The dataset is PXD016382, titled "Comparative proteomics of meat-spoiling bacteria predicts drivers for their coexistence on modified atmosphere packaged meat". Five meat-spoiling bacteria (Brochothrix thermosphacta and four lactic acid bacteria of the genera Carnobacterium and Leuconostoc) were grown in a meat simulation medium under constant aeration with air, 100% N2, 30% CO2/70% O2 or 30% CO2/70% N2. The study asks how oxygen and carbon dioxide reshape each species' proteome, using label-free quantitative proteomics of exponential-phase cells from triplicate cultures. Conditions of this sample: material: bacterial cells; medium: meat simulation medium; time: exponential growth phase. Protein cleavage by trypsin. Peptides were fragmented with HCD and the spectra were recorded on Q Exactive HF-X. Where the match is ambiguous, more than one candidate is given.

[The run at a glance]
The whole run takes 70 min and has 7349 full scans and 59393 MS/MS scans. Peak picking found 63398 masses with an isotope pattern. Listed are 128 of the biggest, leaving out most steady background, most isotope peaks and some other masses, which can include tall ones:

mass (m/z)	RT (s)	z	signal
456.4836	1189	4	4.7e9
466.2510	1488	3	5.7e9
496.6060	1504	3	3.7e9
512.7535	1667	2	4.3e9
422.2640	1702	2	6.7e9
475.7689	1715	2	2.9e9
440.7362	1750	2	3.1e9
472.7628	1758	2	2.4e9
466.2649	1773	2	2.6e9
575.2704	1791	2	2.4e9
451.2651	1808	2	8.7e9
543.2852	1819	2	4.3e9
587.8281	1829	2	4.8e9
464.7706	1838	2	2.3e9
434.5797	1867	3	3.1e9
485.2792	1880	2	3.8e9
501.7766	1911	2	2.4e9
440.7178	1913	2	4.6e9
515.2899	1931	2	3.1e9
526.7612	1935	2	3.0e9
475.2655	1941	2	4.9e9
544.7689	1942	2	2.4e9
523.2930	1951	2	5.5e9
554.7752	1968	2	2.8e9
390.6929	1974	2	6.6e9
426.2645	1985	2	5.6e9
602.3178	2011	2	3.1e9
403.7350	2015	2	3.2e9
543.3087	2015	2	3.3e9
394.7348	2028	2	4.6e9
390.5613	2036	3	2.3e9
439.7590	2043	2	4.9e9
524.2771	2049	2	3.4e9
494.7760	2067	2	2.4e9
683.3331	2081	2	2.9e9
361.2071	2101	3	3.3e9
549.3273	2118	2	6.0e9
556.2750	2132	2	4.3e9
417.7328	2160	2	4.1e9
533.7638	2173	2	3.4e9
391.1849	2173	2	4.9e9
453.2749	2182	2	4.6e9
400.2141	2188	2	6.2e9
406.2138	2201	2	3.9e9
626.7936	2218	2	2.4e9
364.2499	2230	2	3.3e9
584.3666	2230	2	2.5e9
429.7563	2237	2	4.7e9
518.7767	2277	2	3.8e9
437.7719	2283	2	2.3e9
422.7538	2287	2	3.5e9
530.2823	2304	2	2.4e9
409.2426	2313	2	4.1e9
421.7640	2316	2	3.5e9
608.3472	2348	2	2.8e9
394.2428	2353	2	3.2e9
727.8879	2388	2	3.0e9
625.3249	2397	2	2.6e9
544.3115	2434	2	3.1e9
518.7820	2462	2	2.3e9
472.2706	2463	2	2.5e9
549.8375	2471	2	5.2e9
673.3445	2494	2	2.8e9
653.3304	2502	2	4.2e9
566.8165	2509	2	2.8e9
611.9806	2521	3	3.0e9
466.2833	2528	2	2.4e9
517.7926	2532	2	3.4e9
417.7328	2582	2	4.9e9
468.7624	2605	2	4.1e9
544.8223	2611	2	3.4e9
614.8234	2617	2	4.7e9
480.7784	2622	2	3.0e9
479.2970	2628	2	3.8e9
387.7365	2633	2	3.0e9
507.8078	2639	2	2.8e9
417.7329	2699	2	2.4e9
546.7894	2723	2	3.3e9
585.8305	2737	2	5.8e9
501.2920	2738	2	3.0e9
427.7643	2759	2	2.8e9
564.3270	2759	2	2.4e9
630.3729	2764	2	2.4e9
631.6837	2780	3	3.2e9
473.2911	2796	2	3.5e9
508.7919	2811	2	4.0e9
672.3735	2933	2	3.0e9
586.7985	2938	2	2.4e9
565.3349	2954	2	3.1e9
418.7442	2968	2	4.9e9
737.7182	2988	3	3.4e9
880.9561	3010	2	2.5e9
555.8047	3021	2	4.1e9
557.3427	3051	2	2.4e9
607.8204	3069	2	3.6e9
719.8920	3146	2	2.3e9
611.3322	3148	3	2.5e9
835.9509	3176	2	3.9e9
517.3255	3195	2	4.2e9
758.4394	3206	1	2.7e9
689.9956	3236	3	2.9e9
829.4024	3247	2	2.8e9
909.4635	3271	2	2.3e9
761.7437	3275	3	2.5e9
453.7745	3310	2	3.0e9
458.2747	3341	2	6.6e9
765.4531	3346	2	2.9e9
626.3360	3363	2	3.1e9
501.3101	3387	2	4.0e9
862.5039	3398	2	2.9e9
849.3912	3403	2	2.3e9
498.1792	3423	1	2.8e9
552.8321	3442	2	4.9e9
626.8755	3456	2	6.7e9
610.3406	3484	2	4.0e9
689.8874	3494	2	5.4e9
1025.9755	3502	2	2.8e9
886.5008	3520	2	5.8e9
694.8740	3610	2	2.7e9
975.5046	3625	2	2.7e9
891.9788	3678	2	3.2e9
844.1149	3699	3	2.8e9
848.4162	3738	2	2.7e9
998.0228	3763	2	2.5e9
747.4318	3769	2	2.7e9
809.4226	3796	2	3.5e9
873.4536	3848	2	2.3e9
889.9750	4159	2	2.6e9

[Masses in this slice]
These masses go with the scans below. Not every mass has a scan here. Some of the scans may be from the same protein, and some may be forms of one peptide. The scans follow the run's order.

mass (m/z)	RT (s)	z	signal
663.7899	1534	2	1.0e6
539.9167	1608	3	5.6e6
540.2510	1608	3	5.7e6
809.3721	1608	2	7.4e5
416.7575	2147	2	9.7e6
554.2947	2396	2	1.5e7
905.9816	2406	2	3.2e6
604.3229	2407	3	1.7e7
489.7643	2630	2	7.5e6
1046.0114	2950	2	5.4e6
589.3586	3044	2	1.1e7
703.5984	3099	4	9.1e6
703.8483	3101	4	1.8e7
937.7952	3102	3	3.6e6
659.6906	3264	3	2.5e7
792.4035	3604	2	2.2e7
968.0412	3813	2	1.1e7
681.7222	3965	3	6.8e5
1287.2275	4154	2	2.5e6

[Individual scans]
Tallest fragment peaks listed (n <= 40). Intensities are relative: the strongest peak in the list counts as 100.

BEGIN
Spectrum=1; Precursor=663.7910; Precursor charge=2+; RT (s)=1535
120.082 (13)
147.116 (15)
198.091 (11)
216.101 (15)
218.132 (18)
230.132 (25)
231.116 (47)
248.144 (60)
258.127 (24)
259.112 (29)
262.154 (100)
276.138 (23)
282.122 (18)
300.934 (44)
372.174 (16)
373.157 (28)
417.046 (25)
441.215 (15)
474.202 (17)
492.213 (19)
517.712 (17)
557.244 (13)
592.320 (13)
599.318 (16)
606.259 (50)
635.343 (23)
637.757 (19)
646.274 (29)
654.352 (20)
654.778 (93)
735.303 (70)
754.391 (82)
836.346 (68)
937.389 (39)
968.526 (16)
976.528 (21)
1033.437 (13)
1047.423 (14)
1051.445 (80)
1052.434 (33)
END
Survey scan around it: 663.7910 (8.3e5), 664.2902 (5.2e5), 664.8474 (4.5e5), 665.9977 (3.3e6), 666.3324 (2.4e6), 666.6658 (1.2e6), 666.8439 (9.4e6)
Match: QFNTTENDDSR 0.99
Fragment matches: [(262.154, "y2+"), (654.778, "parent-H2O++"), (1051.445, "y9+"), (735.303, "y6+"), (836.346, "y7+"), (248.144, "a2+"), (606.259, "y5+"), (937.389, "y8+"), (259.112, "b2-NH3+"), (373.157, "b3-NH3+"), (258.127, "b2-H2O+"), (276.138, "b2+"), (492.213, "y4+"), (474.202, "b4-NH3+"), (517.712, "y9-NH3++"), (372.174, "b3-H2O+"), (216.101, "NT internal"), (1047.423, "b9-H2O+"), (120.082, "F immonium"), (1033.437, "y9-H2O+"), (198.091, "NT-H2O internal")]

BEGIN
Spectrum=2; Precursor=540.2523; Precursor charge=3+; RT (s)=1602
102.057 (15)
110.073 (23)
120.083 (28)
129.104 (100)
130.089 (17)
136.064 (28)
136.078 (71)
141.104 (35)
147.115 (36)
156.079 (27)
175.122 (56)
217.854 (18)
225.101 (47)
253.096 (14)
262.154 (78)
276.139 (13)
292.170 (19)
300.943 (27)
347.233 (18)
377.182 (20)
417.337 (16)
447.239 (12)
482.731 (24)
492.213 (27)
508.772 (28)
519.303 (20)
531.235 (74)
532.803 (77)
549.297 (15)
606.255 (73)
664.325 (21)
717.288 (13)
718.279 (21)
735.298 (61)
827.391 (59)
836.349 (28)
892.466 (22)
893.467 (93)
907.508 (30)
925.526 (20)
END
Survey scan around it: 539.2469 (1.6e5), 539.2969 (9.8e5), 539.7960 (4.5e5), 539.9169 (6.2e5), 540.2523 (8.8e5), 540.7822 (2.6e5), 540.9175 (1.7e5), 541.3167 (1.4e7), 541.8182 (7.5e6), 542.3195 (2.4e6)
Match: YKQFNTTENDDSR selected as M+1 0.99
Fragment matches: [(262.154, "y2+"), (606.255, "y5+"), (136.078, "Y immonium"), (735.298, "y6+"), (175.122, "y1+"), (120.083, "F immonium"), (836.349, "y7+"), (492.213, "y4+"), (718.279, "y6-NH3+"), (377.182, "y3+"), (292.170, "b2+"), (102.057, "E immonium"), (717.288, "y6-H2O+")]

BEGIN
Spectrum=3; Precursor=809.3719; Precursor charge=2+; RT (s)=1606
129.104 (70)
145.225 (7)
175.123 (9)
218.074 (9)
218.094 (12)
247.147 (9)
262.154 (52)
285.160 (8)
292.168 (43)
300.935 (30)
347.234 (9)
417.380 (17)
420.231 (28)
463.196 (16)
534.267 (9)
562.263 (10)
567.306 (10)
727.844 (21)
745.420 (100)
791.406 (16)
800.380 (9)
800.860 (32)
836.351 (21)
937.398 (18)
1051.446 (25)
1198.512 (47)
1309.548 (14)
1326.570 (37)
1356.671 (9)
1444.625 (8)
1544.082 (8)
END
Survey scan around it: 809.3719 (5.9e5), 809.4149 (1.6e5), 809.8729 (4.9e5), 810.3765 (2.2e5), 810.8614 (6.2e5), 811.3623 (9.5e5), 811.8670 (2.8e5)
Against scan 1, the neutral mass is about 291.16 Da heavier. The peaks in common include that scan's y2+, y7+, y8+ and y9+. Moved by the same mass: that scan's b2+ to 567.306 (b4+ here).
Match: YKQFNTTENDDSR 0.99
Fragment matches: [(262.154, "y2+"), (1198.512, "y10+"), (292.168, "b2+"), (1326.570, "y11+"), (800.860, "parent-NH3++"), (420.231, "b3+"), (1051.446, "y9+"), (836.351, "y7+"), (727.844, "y12++"), (937.398, "y8+"), (1309.548, "y11-NH3+"), (567.306, "b4+"), (175.123, "y1+")]

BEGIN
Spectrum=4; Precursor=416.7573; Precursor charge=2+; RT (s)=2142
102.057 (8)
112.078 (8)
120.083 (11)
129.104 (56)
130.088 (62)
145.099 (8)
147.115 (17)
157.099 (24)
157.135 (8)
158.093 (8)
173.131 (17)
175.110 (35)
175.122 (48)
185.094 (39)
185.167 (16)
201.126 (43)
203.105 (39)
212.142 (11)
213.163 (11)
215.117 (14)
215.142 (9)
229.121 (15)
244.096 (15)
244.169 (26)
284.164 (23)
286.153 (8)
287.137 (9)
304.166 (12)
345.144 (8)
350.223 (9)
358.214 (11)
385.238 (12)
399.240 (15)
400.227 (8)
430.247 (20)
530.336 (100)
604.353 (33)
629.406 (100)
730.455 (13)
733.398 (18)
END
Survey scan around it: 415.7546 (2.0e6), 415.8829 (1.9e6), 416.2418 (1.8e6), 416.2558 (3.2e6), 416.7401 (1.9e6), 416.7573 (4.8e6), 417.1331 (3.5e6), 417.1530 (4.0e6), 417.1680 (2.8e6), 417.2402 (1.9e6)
Match: TTVLIER selected as M+1 0.99
Fragment matches: [(530.336, "y4+"), (629.406, "y5+"), (175.122, "y1+"), (201.126, "TV internal"), (185.094, "b2-H2O+"), (203.105, "b2+"), (175.110, "a2+"), (284.164, "b3-H2O+"), (173.131, "TV-CO internal"), (185.167, "VL-CO internal"), (399.240, "y3-H2O+"), (730.455, "y6+"), (304.166, "y2+"), (213.163, "VL internal"), (287.137, "y2-NH3+"), (286.153, "y2-H2O+"), (102.057, "E immonium"), (158.093, "y1-NH3+"), (400.227, "y3-NH3+")]

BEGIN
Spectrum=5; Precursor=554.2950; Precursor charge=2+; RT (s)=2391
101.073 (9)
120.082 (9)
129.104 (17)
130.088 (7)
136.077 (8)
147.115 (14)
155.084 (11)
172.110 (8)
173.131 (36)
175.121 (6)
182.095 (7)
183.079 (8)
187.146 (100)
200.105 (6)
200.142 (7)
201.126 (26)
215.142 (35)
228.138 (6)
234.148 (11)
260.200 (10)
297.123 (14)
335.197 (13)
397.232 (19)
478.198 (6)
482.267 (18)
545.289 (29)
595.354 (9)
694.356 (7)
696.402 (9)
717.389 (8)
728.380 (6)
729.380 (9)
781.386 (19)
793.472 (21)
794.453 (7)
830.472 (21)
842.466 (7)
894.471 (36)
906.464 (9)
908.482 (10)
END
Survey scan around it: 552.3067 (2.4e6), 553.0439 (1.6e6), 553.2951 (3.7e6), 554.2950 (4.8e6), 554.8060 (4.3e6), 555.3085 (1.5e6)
Match: QADPTLFTSK 0.99
Fragment matches: [(545.289, "parent-H2O++"), (397.232, "y7++"), (482.267, "y4+"), (129.104, "y1-H2O+"), (147.115, "y1+"), (297.123, "b3-H2O+"), (335.197, "y3+"), (234.148, "y2+"), (908.482, "y8+"), (101.073, "a1+"), (595.354, "y5+"), (120.082, "F immonium"), (696.402, "y6+"), (183.079, "b2-NH3+"), (172.110, "a2+"), (130.088, "y1-NH3+"), (182.095, "b2-H2O+"), (200.105, "b2+")]

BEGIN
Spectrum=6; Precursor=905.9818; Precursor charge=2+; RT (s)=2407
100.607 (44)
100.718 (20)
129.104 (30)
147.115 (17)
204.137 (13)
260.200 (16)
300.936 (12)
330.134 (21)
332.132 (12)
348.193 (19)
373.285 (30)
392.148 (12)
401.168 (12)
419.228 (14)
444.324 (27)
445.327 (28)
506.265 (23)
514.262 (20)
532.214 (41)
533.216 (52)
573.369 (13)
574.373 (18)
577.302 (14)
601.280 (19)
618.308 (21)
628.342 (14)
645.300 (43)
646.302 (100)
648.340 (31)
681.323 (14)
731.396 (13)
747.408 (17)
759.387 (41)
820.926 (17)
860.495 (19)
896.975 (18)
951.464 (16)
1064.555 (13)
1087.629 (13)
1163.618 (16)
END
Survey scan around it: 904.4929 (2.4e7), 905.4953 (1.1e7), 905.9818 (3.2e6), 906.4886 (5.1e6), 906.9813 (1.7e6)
Match: AVEETGHNILVAASAGSGK 0.99
Fragment matches: [(648.340, "y8+"), (129.104, "y1-H2O+"), (506.265, "y6+"), (348.193, "y4+"), (860.495, "y10+"), (896.975, "parent-H2O++"), (820.926, "y17++"), (147.115, "y1+"), (747.408, "y9+"), (1163.618, "b11+"), (951.464, "b9+"), (419.228, "y5+"), (577.302, "y7+"), (1087.629, "y12+"), (204.137, "y2+"), (1064.555, "b10+")]

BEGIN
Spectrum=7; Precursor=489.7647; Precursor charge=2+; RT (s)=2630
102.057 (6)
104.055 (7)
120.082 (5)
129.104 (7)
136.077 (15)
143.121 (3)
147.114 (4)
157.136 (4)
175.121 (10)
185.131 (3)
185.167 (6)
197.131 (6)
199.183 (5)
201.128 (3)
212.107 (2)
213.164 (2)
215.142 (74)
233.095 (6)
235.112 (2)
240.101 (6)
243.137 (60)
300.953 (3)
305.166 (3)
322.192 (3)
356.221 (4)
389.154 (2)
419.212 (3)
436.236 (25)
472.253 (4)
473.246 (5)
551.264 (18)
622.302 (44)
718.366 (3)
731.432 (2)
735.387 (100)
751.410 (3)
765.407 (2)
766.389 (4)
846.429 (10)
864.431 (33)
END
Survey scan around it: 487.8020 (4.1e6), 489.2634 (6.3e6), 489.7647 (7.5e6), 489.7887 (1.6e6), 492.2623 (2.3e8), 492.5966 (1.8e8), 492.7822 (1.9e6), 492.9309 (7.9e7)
Match: IELADNFR selected as M+1 0.99
Fragment matches: [(735.387, "y6+"), (215.142, "a2+"), (243.137, "b2+"), (622.302, "y5+"), (864.431, "y7+"), (436.236, "y3+"), (551.264, "y4+"), (175.121, "y1+"), (102.057, "E immonium"), (120.082, "F immonium"), (356.221, "b3+"), (157.136, "LA-CO internal"), (185.131, "LA internal"), (718.366, "y6-NH3+"), (322.192, "y2+"), (305.166, "y2-NH3+"), (419.212, "y3-NH3+")]

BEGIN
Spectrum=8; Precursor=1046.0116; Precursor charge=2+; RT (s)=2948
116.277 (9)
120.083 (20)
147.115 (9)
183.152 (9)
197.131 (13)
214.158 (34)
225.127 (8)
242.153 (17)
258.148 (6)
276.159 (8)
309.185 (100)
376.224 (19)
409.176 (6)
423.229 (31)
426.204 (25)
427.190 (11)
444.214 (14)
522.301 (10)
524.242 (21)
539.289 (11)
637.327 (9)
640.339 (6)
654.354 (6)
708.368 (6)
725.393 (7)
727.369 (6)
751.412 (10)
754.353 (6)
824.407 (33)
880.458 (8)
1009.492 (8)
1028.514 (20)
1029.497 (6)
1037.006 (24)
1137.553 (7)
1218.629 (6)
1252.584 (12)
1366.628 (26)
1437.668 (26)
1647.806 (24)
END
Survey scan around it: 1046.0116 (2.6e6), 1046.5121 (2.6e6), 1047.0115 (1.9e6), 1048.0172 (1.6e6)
Match: QISDPLANDQEETQVFEK 0.99
Fragment matches: [(214.158, "a2+"), (824.407, "y14++"), (423.229, "y3+"), (1366.628, "y11+"), (1437.668, "y12+"), (426.204, "b4-H2O+"), (1647.806, "y14+"), (1037.006, "parent-H2O++"), (524.242, "b5-NH3+"), (120.083, "F immonium"), (242.153, "b2+"), (444.214, "b4+"), (1252.584, "y10+"), (427.190, "b4-NH3+"), (751.412, "y6+"), (522.301, "y4+"), (147.115, "y1+"), (637.327, "b6-NH3+"), (225.127, "b2-NH3+"), (276.159, "y2+"), (1009.492, "y8+"), (880.458, "y7+"), (1137.553, "y9+"), (725.393, "b7+"), (258.148, "y2-H2O+"), (708.368, "b7-NH3+"), (654.354, "b6+")]

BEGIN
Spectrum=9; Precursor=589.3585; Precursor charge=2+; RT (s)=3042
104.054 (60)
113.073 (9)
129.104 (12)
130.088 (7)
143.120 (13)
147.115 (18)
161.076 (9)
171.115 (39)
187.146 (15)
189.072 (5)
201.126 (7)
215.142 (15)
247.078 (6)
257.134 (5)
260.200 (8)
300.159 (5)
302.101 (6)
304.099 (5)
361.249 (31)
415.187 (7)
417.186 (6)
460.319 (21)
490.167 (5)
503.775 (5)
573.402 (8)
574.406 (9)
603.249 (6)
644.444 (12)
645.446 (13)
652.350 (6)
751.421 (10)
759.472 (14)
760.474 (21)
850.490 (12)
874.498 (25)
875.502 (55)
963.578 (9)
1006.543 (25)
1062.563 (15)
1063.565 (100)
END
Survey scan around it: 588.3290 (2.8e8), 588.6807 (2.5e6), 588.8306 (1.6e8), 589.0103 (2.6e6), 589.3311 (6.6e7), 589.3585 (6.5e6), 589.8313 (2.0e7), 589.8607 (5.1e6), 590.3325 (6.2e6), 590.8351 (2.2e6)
Match: TLIVVTQTFR 0.90
Fragment matches: [(215.142, "b2+"), (187.146, "a2+"), (850.490, "y7+"), (751.421, "y6+"), (963.578, "y8+"), (652.350, "y5+")]
Likely also present: IGMDDAIVTIK/2 at m/z 588.33, with y1+ 147.115, b2+ 171.115, y2+ 260.200, y3+ 361.249, b4+ 417.186, y4+ 460.319, y5+ 573.402, b6+ 603.249, y6+ 644.444, y7+ 759.472, y8+ 874.498, y10+ 1062.563

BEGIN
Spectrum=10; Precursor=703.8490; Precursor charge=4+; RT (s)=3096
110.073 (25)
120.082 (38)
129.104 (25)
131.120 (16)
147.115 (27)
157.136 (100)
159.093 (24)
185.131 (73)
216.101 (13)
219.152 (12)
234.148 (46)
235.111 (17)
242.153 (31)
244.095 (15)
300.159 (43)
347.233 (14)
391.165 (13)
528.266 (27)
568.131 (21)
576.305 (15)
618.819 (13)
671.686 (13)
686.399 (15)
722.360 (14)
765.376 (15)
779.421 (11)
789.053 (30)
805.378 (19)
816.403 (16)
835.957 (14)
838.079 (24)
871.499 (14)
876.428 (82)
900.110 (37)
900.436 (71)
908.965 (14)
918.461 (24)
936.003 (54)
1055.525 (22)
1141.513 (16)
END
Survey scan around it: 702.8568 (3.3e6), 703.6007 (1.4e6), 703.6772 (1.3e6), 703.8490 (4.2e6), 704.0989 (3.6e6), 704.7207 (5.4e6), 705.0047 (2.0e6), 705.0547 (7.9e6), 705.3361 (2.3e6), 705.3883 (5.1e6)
Match: LADFAEARPDGDAWLQHLNDNDISK selected as M+1 0.98
Fragment matches: [(157.136, "a2+"), (876.428, "y23+++"), (185.131, "b2+"), (234.148, "y2+"), (300.159, "b3+"), (120.082, "F immonium"), (242.153, "LQ internal"), (789.053, "y21+++"), (528.266, "y9++"), (147.115, "y1+"), (110.073, "H immonium"), (129.104, "y1-H2O+"), (838.079, "y22+++"), (159.093, "W immonium"), (918.461, "y8+"), (1055.525, "y9+"), (805.378, "y7+"), (576.305, "y5+"), (244.095, "GDA internal"), (765.376, "y20+++"), (347.233, "y3+"), (722.360, "y19+++")]

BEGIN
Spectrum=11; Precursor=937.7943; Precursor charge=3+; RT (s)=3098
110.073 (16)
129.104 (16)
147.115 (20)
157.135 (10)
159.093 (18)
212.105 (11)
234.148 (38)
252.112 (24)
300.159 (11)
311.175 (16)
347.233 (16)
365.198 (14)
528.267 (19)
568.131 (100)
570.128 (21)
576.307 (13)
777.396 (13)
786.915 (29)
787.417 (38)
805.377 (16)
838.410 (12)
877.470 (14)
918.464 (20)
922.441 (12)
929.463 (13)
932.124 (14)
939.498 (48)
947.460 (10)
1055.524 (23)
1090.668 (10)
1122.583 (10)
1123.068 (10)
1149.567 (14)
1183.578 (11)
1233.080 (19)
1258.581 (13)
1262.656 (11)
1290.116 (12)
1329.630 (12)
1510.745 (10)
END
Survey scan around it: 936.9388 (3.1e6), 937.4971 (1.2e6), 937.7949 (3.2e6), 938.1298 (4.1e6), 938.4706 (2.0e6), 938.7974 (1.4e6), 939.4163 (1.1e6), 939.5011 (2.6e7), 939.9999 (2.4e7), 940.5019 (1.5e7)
Match: LADFAEARPDGDAWLQHLNDNDISK 0.90
Fragment matches: [(234.148, "y2+"), (1055.524, "y9+"), (918.464, "y8+"), (147.115, "y1+"), (1233.080, "b22++"), (528.267, "y9++"), (159.093, "W immonium"), (805.377, "y7+"), (129.104, "y1-H2O+"), (110.073, "H immonium"), (347.233, "y3+"), (365.198, "HLN internal"), (932.124, "parent-NH3+++"), (576.307, "y5+"), (1258.581, "b12+"), (777.396, "y13++"), (1329.630, "b13+"), (300.159, "b3+"), (1183.578, "y10+"), (947.460, "b17++"), (157.135, "a2+")]

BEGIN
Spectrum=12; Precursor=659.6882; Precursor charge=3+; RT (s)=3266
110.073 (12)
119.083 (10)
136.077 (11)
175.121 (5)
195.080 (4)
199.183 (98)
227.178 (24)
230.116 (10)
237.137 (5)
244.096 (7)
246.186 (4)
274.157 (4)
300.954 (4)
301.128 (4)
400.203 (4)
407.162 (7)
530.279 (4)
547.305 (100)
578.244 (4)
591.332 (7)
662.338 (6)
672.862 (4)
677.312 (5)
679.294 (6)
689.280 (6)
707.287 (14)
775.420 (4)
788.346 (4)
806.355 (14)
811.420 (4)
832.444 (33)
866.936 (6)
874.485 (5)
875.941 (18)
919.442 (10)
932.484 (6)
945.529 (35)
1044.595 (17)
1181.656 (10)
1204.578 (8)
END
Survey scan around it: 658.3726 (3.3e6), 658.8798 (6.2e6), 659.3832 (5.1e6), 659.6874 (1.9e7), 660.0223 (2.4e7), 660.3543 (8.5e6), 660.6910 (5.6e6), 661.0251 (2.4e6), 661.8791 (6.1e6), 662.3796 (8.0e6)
Match: LIENYYHVIGLDPQFR 0.99
Fragment matches: [(547.305, "y4+"), (199.183, "a2+"), (945.529, "y8+"), (832.444, "y7+"), (227.178, "b2+"), (875.941, "y14++"), (1044.595, "y9+"), (110.073, "H immonium"), (136.077, "Y immonium"), (1181.656, "y10+"), (244.096, "EN internal"), (407.162, "ENY internal"), (591.332, "y10++"), (662.338, "y5+"), (866.936, "y14-H2O++"), (932.484, "y15++"), (237.137, "HV internal"), (175.121, "y1+"), (672.862, "y11++"), (400.203, "YHV internal"), (811.420, "y13++"), (578.244, "NYYH internal"), (775.420, "y6+"), (530.279, "y4-NH3+"), (274.157, "y4++")]

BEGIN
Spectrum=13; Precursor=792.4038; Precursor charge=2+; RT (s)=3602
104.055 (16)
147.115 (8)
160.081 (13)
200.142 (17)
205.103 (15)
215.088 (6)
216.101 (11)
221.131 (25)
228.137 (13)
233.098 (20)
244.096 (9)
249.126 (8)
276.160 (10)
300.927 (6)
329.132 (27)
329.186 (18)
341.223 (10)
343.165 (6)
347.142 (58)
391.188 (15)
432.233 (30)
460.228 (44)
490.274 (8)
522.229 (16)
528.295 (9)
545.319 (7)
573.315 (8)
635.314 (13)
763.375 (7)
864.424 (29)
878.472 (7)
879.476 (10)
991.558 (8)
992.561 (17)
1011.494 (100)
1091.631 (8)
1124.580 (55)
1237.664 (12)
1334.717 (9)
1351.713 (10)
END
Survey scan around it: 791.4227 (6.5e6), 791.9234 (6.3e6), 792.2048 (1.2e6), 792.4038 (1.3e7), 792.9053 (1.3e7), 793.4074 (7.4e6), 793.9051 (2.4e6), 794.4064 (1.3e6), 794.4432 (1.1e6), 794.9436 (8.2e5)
Match: MTNLIFTQLMDEK 0.50; or MTNLLFTQLMDEK 0.50
Mass alone cannot separate the I and L versions.
Fragment matches (best match): [(1011.494, "y8+"), (347.142, "b3+"), (1124.580, "y9+"), (460.228, "b4+"), (432.233, "a4+"), (864.424, "y7+"), (329.132, "b3-H2O+"), (221.131, "FT-CO internal"), (233.098, "b2+"), (329.186, "TNL internal"), (200.142, "NL-CO internal"), (522.229, "y4+"), (104.055, "M immonium"), (391.188, "y3+"), (205.103, "a2+"), (228.137, "NL internal"), (635.314, "y5+"), (1237.664, "y10+"), (216.101, "TN internal"), (341.223, "NLI internal"), (1351.713, "y11+"), (276.160, "y2+"), (249.126, "FT internal"), (573.315, "b5+"), (147.115, "y1+"), (490.274, "IFTQ internal"), (763.375, "y6+"), (545.319, "a5+"), (215.088, "b2-H2O+")]

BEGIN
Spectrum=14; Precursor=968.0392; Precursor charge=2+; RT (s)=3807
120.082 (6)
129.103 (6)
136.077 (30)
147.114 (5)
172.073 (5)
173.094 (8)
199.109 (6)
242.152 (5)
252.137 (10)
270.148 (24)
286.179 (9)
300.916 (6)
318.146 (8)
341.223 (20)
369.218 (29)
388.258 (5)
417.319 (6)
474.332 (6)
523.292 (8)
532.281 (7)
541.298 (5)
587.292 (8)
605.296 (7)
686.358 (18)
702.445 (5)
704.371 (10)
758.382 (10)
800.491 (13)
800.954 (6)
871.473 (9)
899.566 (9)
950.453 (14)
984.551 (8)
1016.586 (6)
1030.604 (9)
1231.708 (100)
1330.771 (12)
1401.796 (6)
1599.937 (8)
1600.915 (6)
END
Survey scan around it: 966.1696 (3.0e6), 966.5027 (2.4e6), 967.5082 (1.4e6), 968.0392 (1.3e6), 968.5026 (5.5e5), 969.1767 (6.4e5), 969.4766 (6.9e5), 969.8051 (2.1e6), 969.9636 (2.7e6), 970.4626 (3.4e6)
Match: ATYPTAVPAVFDIDIITK 0.90
Fragment matches: [(1231.708, "y11+"), (136.077, "Y immonium"), (369.218, "PTAV internal"), (270.148, "PTA internal"), (686.358, "b7-H2O+"), (1330.771, "y12+"), (252.137, "PTA-H2O internal"), (704.371, "b7+"), (318.146, "b3-H2O+"), (587.292, "b6-H2O+"), (173.094, "b2+"), (605.296, "b6+"), (199.109, "PT internal"), (129.103, "y1-H2O+"), (120.082, "F immonium"), (474.332, "y4+"), (147.114, "y1+"), (702.445, "y6+")]

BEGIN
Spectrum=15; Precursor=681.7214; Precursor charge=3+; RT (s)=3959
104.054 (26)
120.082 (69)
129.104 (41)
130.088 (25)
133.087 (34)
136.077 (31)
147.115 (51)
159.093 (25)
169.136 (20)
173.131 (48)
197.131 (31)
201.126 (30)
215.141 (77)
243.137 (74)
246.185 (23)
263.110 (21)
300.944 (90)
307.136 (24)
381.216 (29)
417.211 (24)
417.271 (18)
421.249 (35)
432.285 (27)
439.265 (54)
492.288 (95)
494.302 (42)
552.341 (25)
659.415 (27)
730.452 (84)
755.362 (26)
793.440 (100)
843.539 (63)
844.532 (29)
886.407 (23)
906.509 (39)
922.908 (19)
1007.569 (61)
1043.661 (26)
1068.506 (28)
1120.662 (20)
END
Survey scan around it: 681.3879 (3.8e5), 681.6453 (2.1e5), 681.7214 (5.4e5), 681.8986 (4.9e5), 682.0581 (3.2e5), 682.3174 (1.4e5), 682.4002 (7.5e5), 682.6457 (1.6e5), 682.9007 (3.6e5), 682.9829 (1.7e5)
Match: GIKDEPDMLSILAQVTAIK selected as M+1 0.90
Fragment matches: [(730.452, "y7+"), (843.539, "y8+"), (147.115, "y1+"), (129.104, "y1-H2O+"), (1068.506, "b10-H2O+"), (432.285, "y4+"), (659.415, "y6+"), (104.054, "M immonium"), (755.362, "b7+"), (1043.661, "y10+"), (130.088, "y1-NH3+"), (886.407, "b8+")]

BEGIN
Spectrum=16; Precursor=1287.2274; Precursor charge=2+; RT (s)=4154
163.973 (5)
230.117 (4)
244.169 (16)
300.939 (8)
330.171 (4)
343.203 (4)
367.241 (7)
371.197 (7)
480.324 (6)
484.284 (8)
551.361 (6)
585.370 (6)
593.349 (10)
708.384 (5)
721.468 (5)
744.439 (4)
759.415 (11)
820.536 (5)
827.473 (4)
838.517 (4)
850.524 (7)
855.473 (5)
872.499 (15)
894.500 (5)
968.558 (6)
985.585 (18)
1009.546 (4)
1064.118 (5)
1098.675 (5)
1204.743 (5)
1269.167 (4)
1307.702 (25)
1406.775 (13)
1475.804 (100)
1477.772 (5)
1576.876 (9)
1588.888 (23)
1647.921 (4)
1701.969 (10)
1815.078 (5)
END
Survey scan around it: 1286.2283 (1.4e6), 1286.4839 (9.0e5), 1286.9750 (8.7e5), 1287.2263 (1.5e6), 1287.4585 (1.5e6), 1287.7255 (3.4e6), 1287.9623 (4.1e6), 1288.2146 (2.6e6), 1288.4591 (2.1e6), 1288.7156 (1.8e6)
Match: FLQEQLLLLPAANISTIDAYALR 0.90
Fragment matches: [(1475.804, "y14+"), (1307.702, "y12+"), (1588.888, "y15+"), (985.585, "b8+"), (872.499, "b7+"), (759.415, "b6+"), (593.349, "y5+"), (1701.969, "y16+"), (484.284, "EQLL internal"), (371.197, "LQE internal"), (968.558, "b8-NH3+"), (1098.675, "b9+"), (708.384, "y6+"), (855.473, "b7-NH3+"), (1009.546, "y9+"), (330.171, "TID internal")]

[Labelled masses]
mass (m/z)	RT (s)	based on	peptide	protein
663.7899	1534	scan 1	QFNTTENDDSR	addA
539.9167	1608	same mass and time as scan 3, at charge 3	YKQFNTTENDDSR	addA
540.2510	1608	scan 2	YKQFNTTENDDSR selected as M+1	addA
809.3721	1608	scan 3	YKQFNTTENDDSR	addA
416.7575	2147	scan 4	TTVLIER selected as M+1	addA
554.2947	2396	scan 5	QADPTLFTSK	addA
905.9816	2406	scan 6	AVEETGHNILVAASAGSGK	addA
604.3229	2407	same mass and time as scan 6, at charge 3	AVEETGHNILVAASAGSGK	addA
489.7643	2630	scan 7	IELADNFR selected as M+1	addA
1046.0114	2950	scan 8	QISDPLANDQEETQVFEK	addA
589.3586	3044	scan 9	TLIVVTQTFR	addA
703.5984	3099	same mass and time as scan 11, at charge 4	LADFAEARPDGDAWLQHLNDNDISK	addA
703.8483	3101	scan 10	LADFAEARPDGDAWLQHLNDNDISK selected as M+1	addA
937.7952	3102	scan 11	LADFAEARPDGDAWLQHLNDNDISK	addA
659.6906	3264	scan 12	LIENYYHVIGLDPQFR	addA
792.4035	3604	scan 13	MTNLIFTQLMDEK (I or L uncertain)	addA
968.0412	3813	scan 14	ATYPTAVPAVFDIDIITK	addA
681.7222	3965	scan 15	GIKDEPDMLSILAQVTAIK selected as M+1	addA
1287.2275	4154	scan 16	FLQEQLLLLPAANISTIDAYALR	addA

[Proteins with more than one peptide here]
- Scans 1, 2, 3, 4, 5, 6, 7, 8, 9, 10, 11, 12, 13, 14, 15 and 16: 14 peptides of ATP-dependent helicase/nuclease subunit A (addA, A0A9Q3SWN8). These scans cover residues 12-37, 86-124, 181-205, 295-313, 351-360, 442-472, 480-492 and 508-543 of its 1242 residues.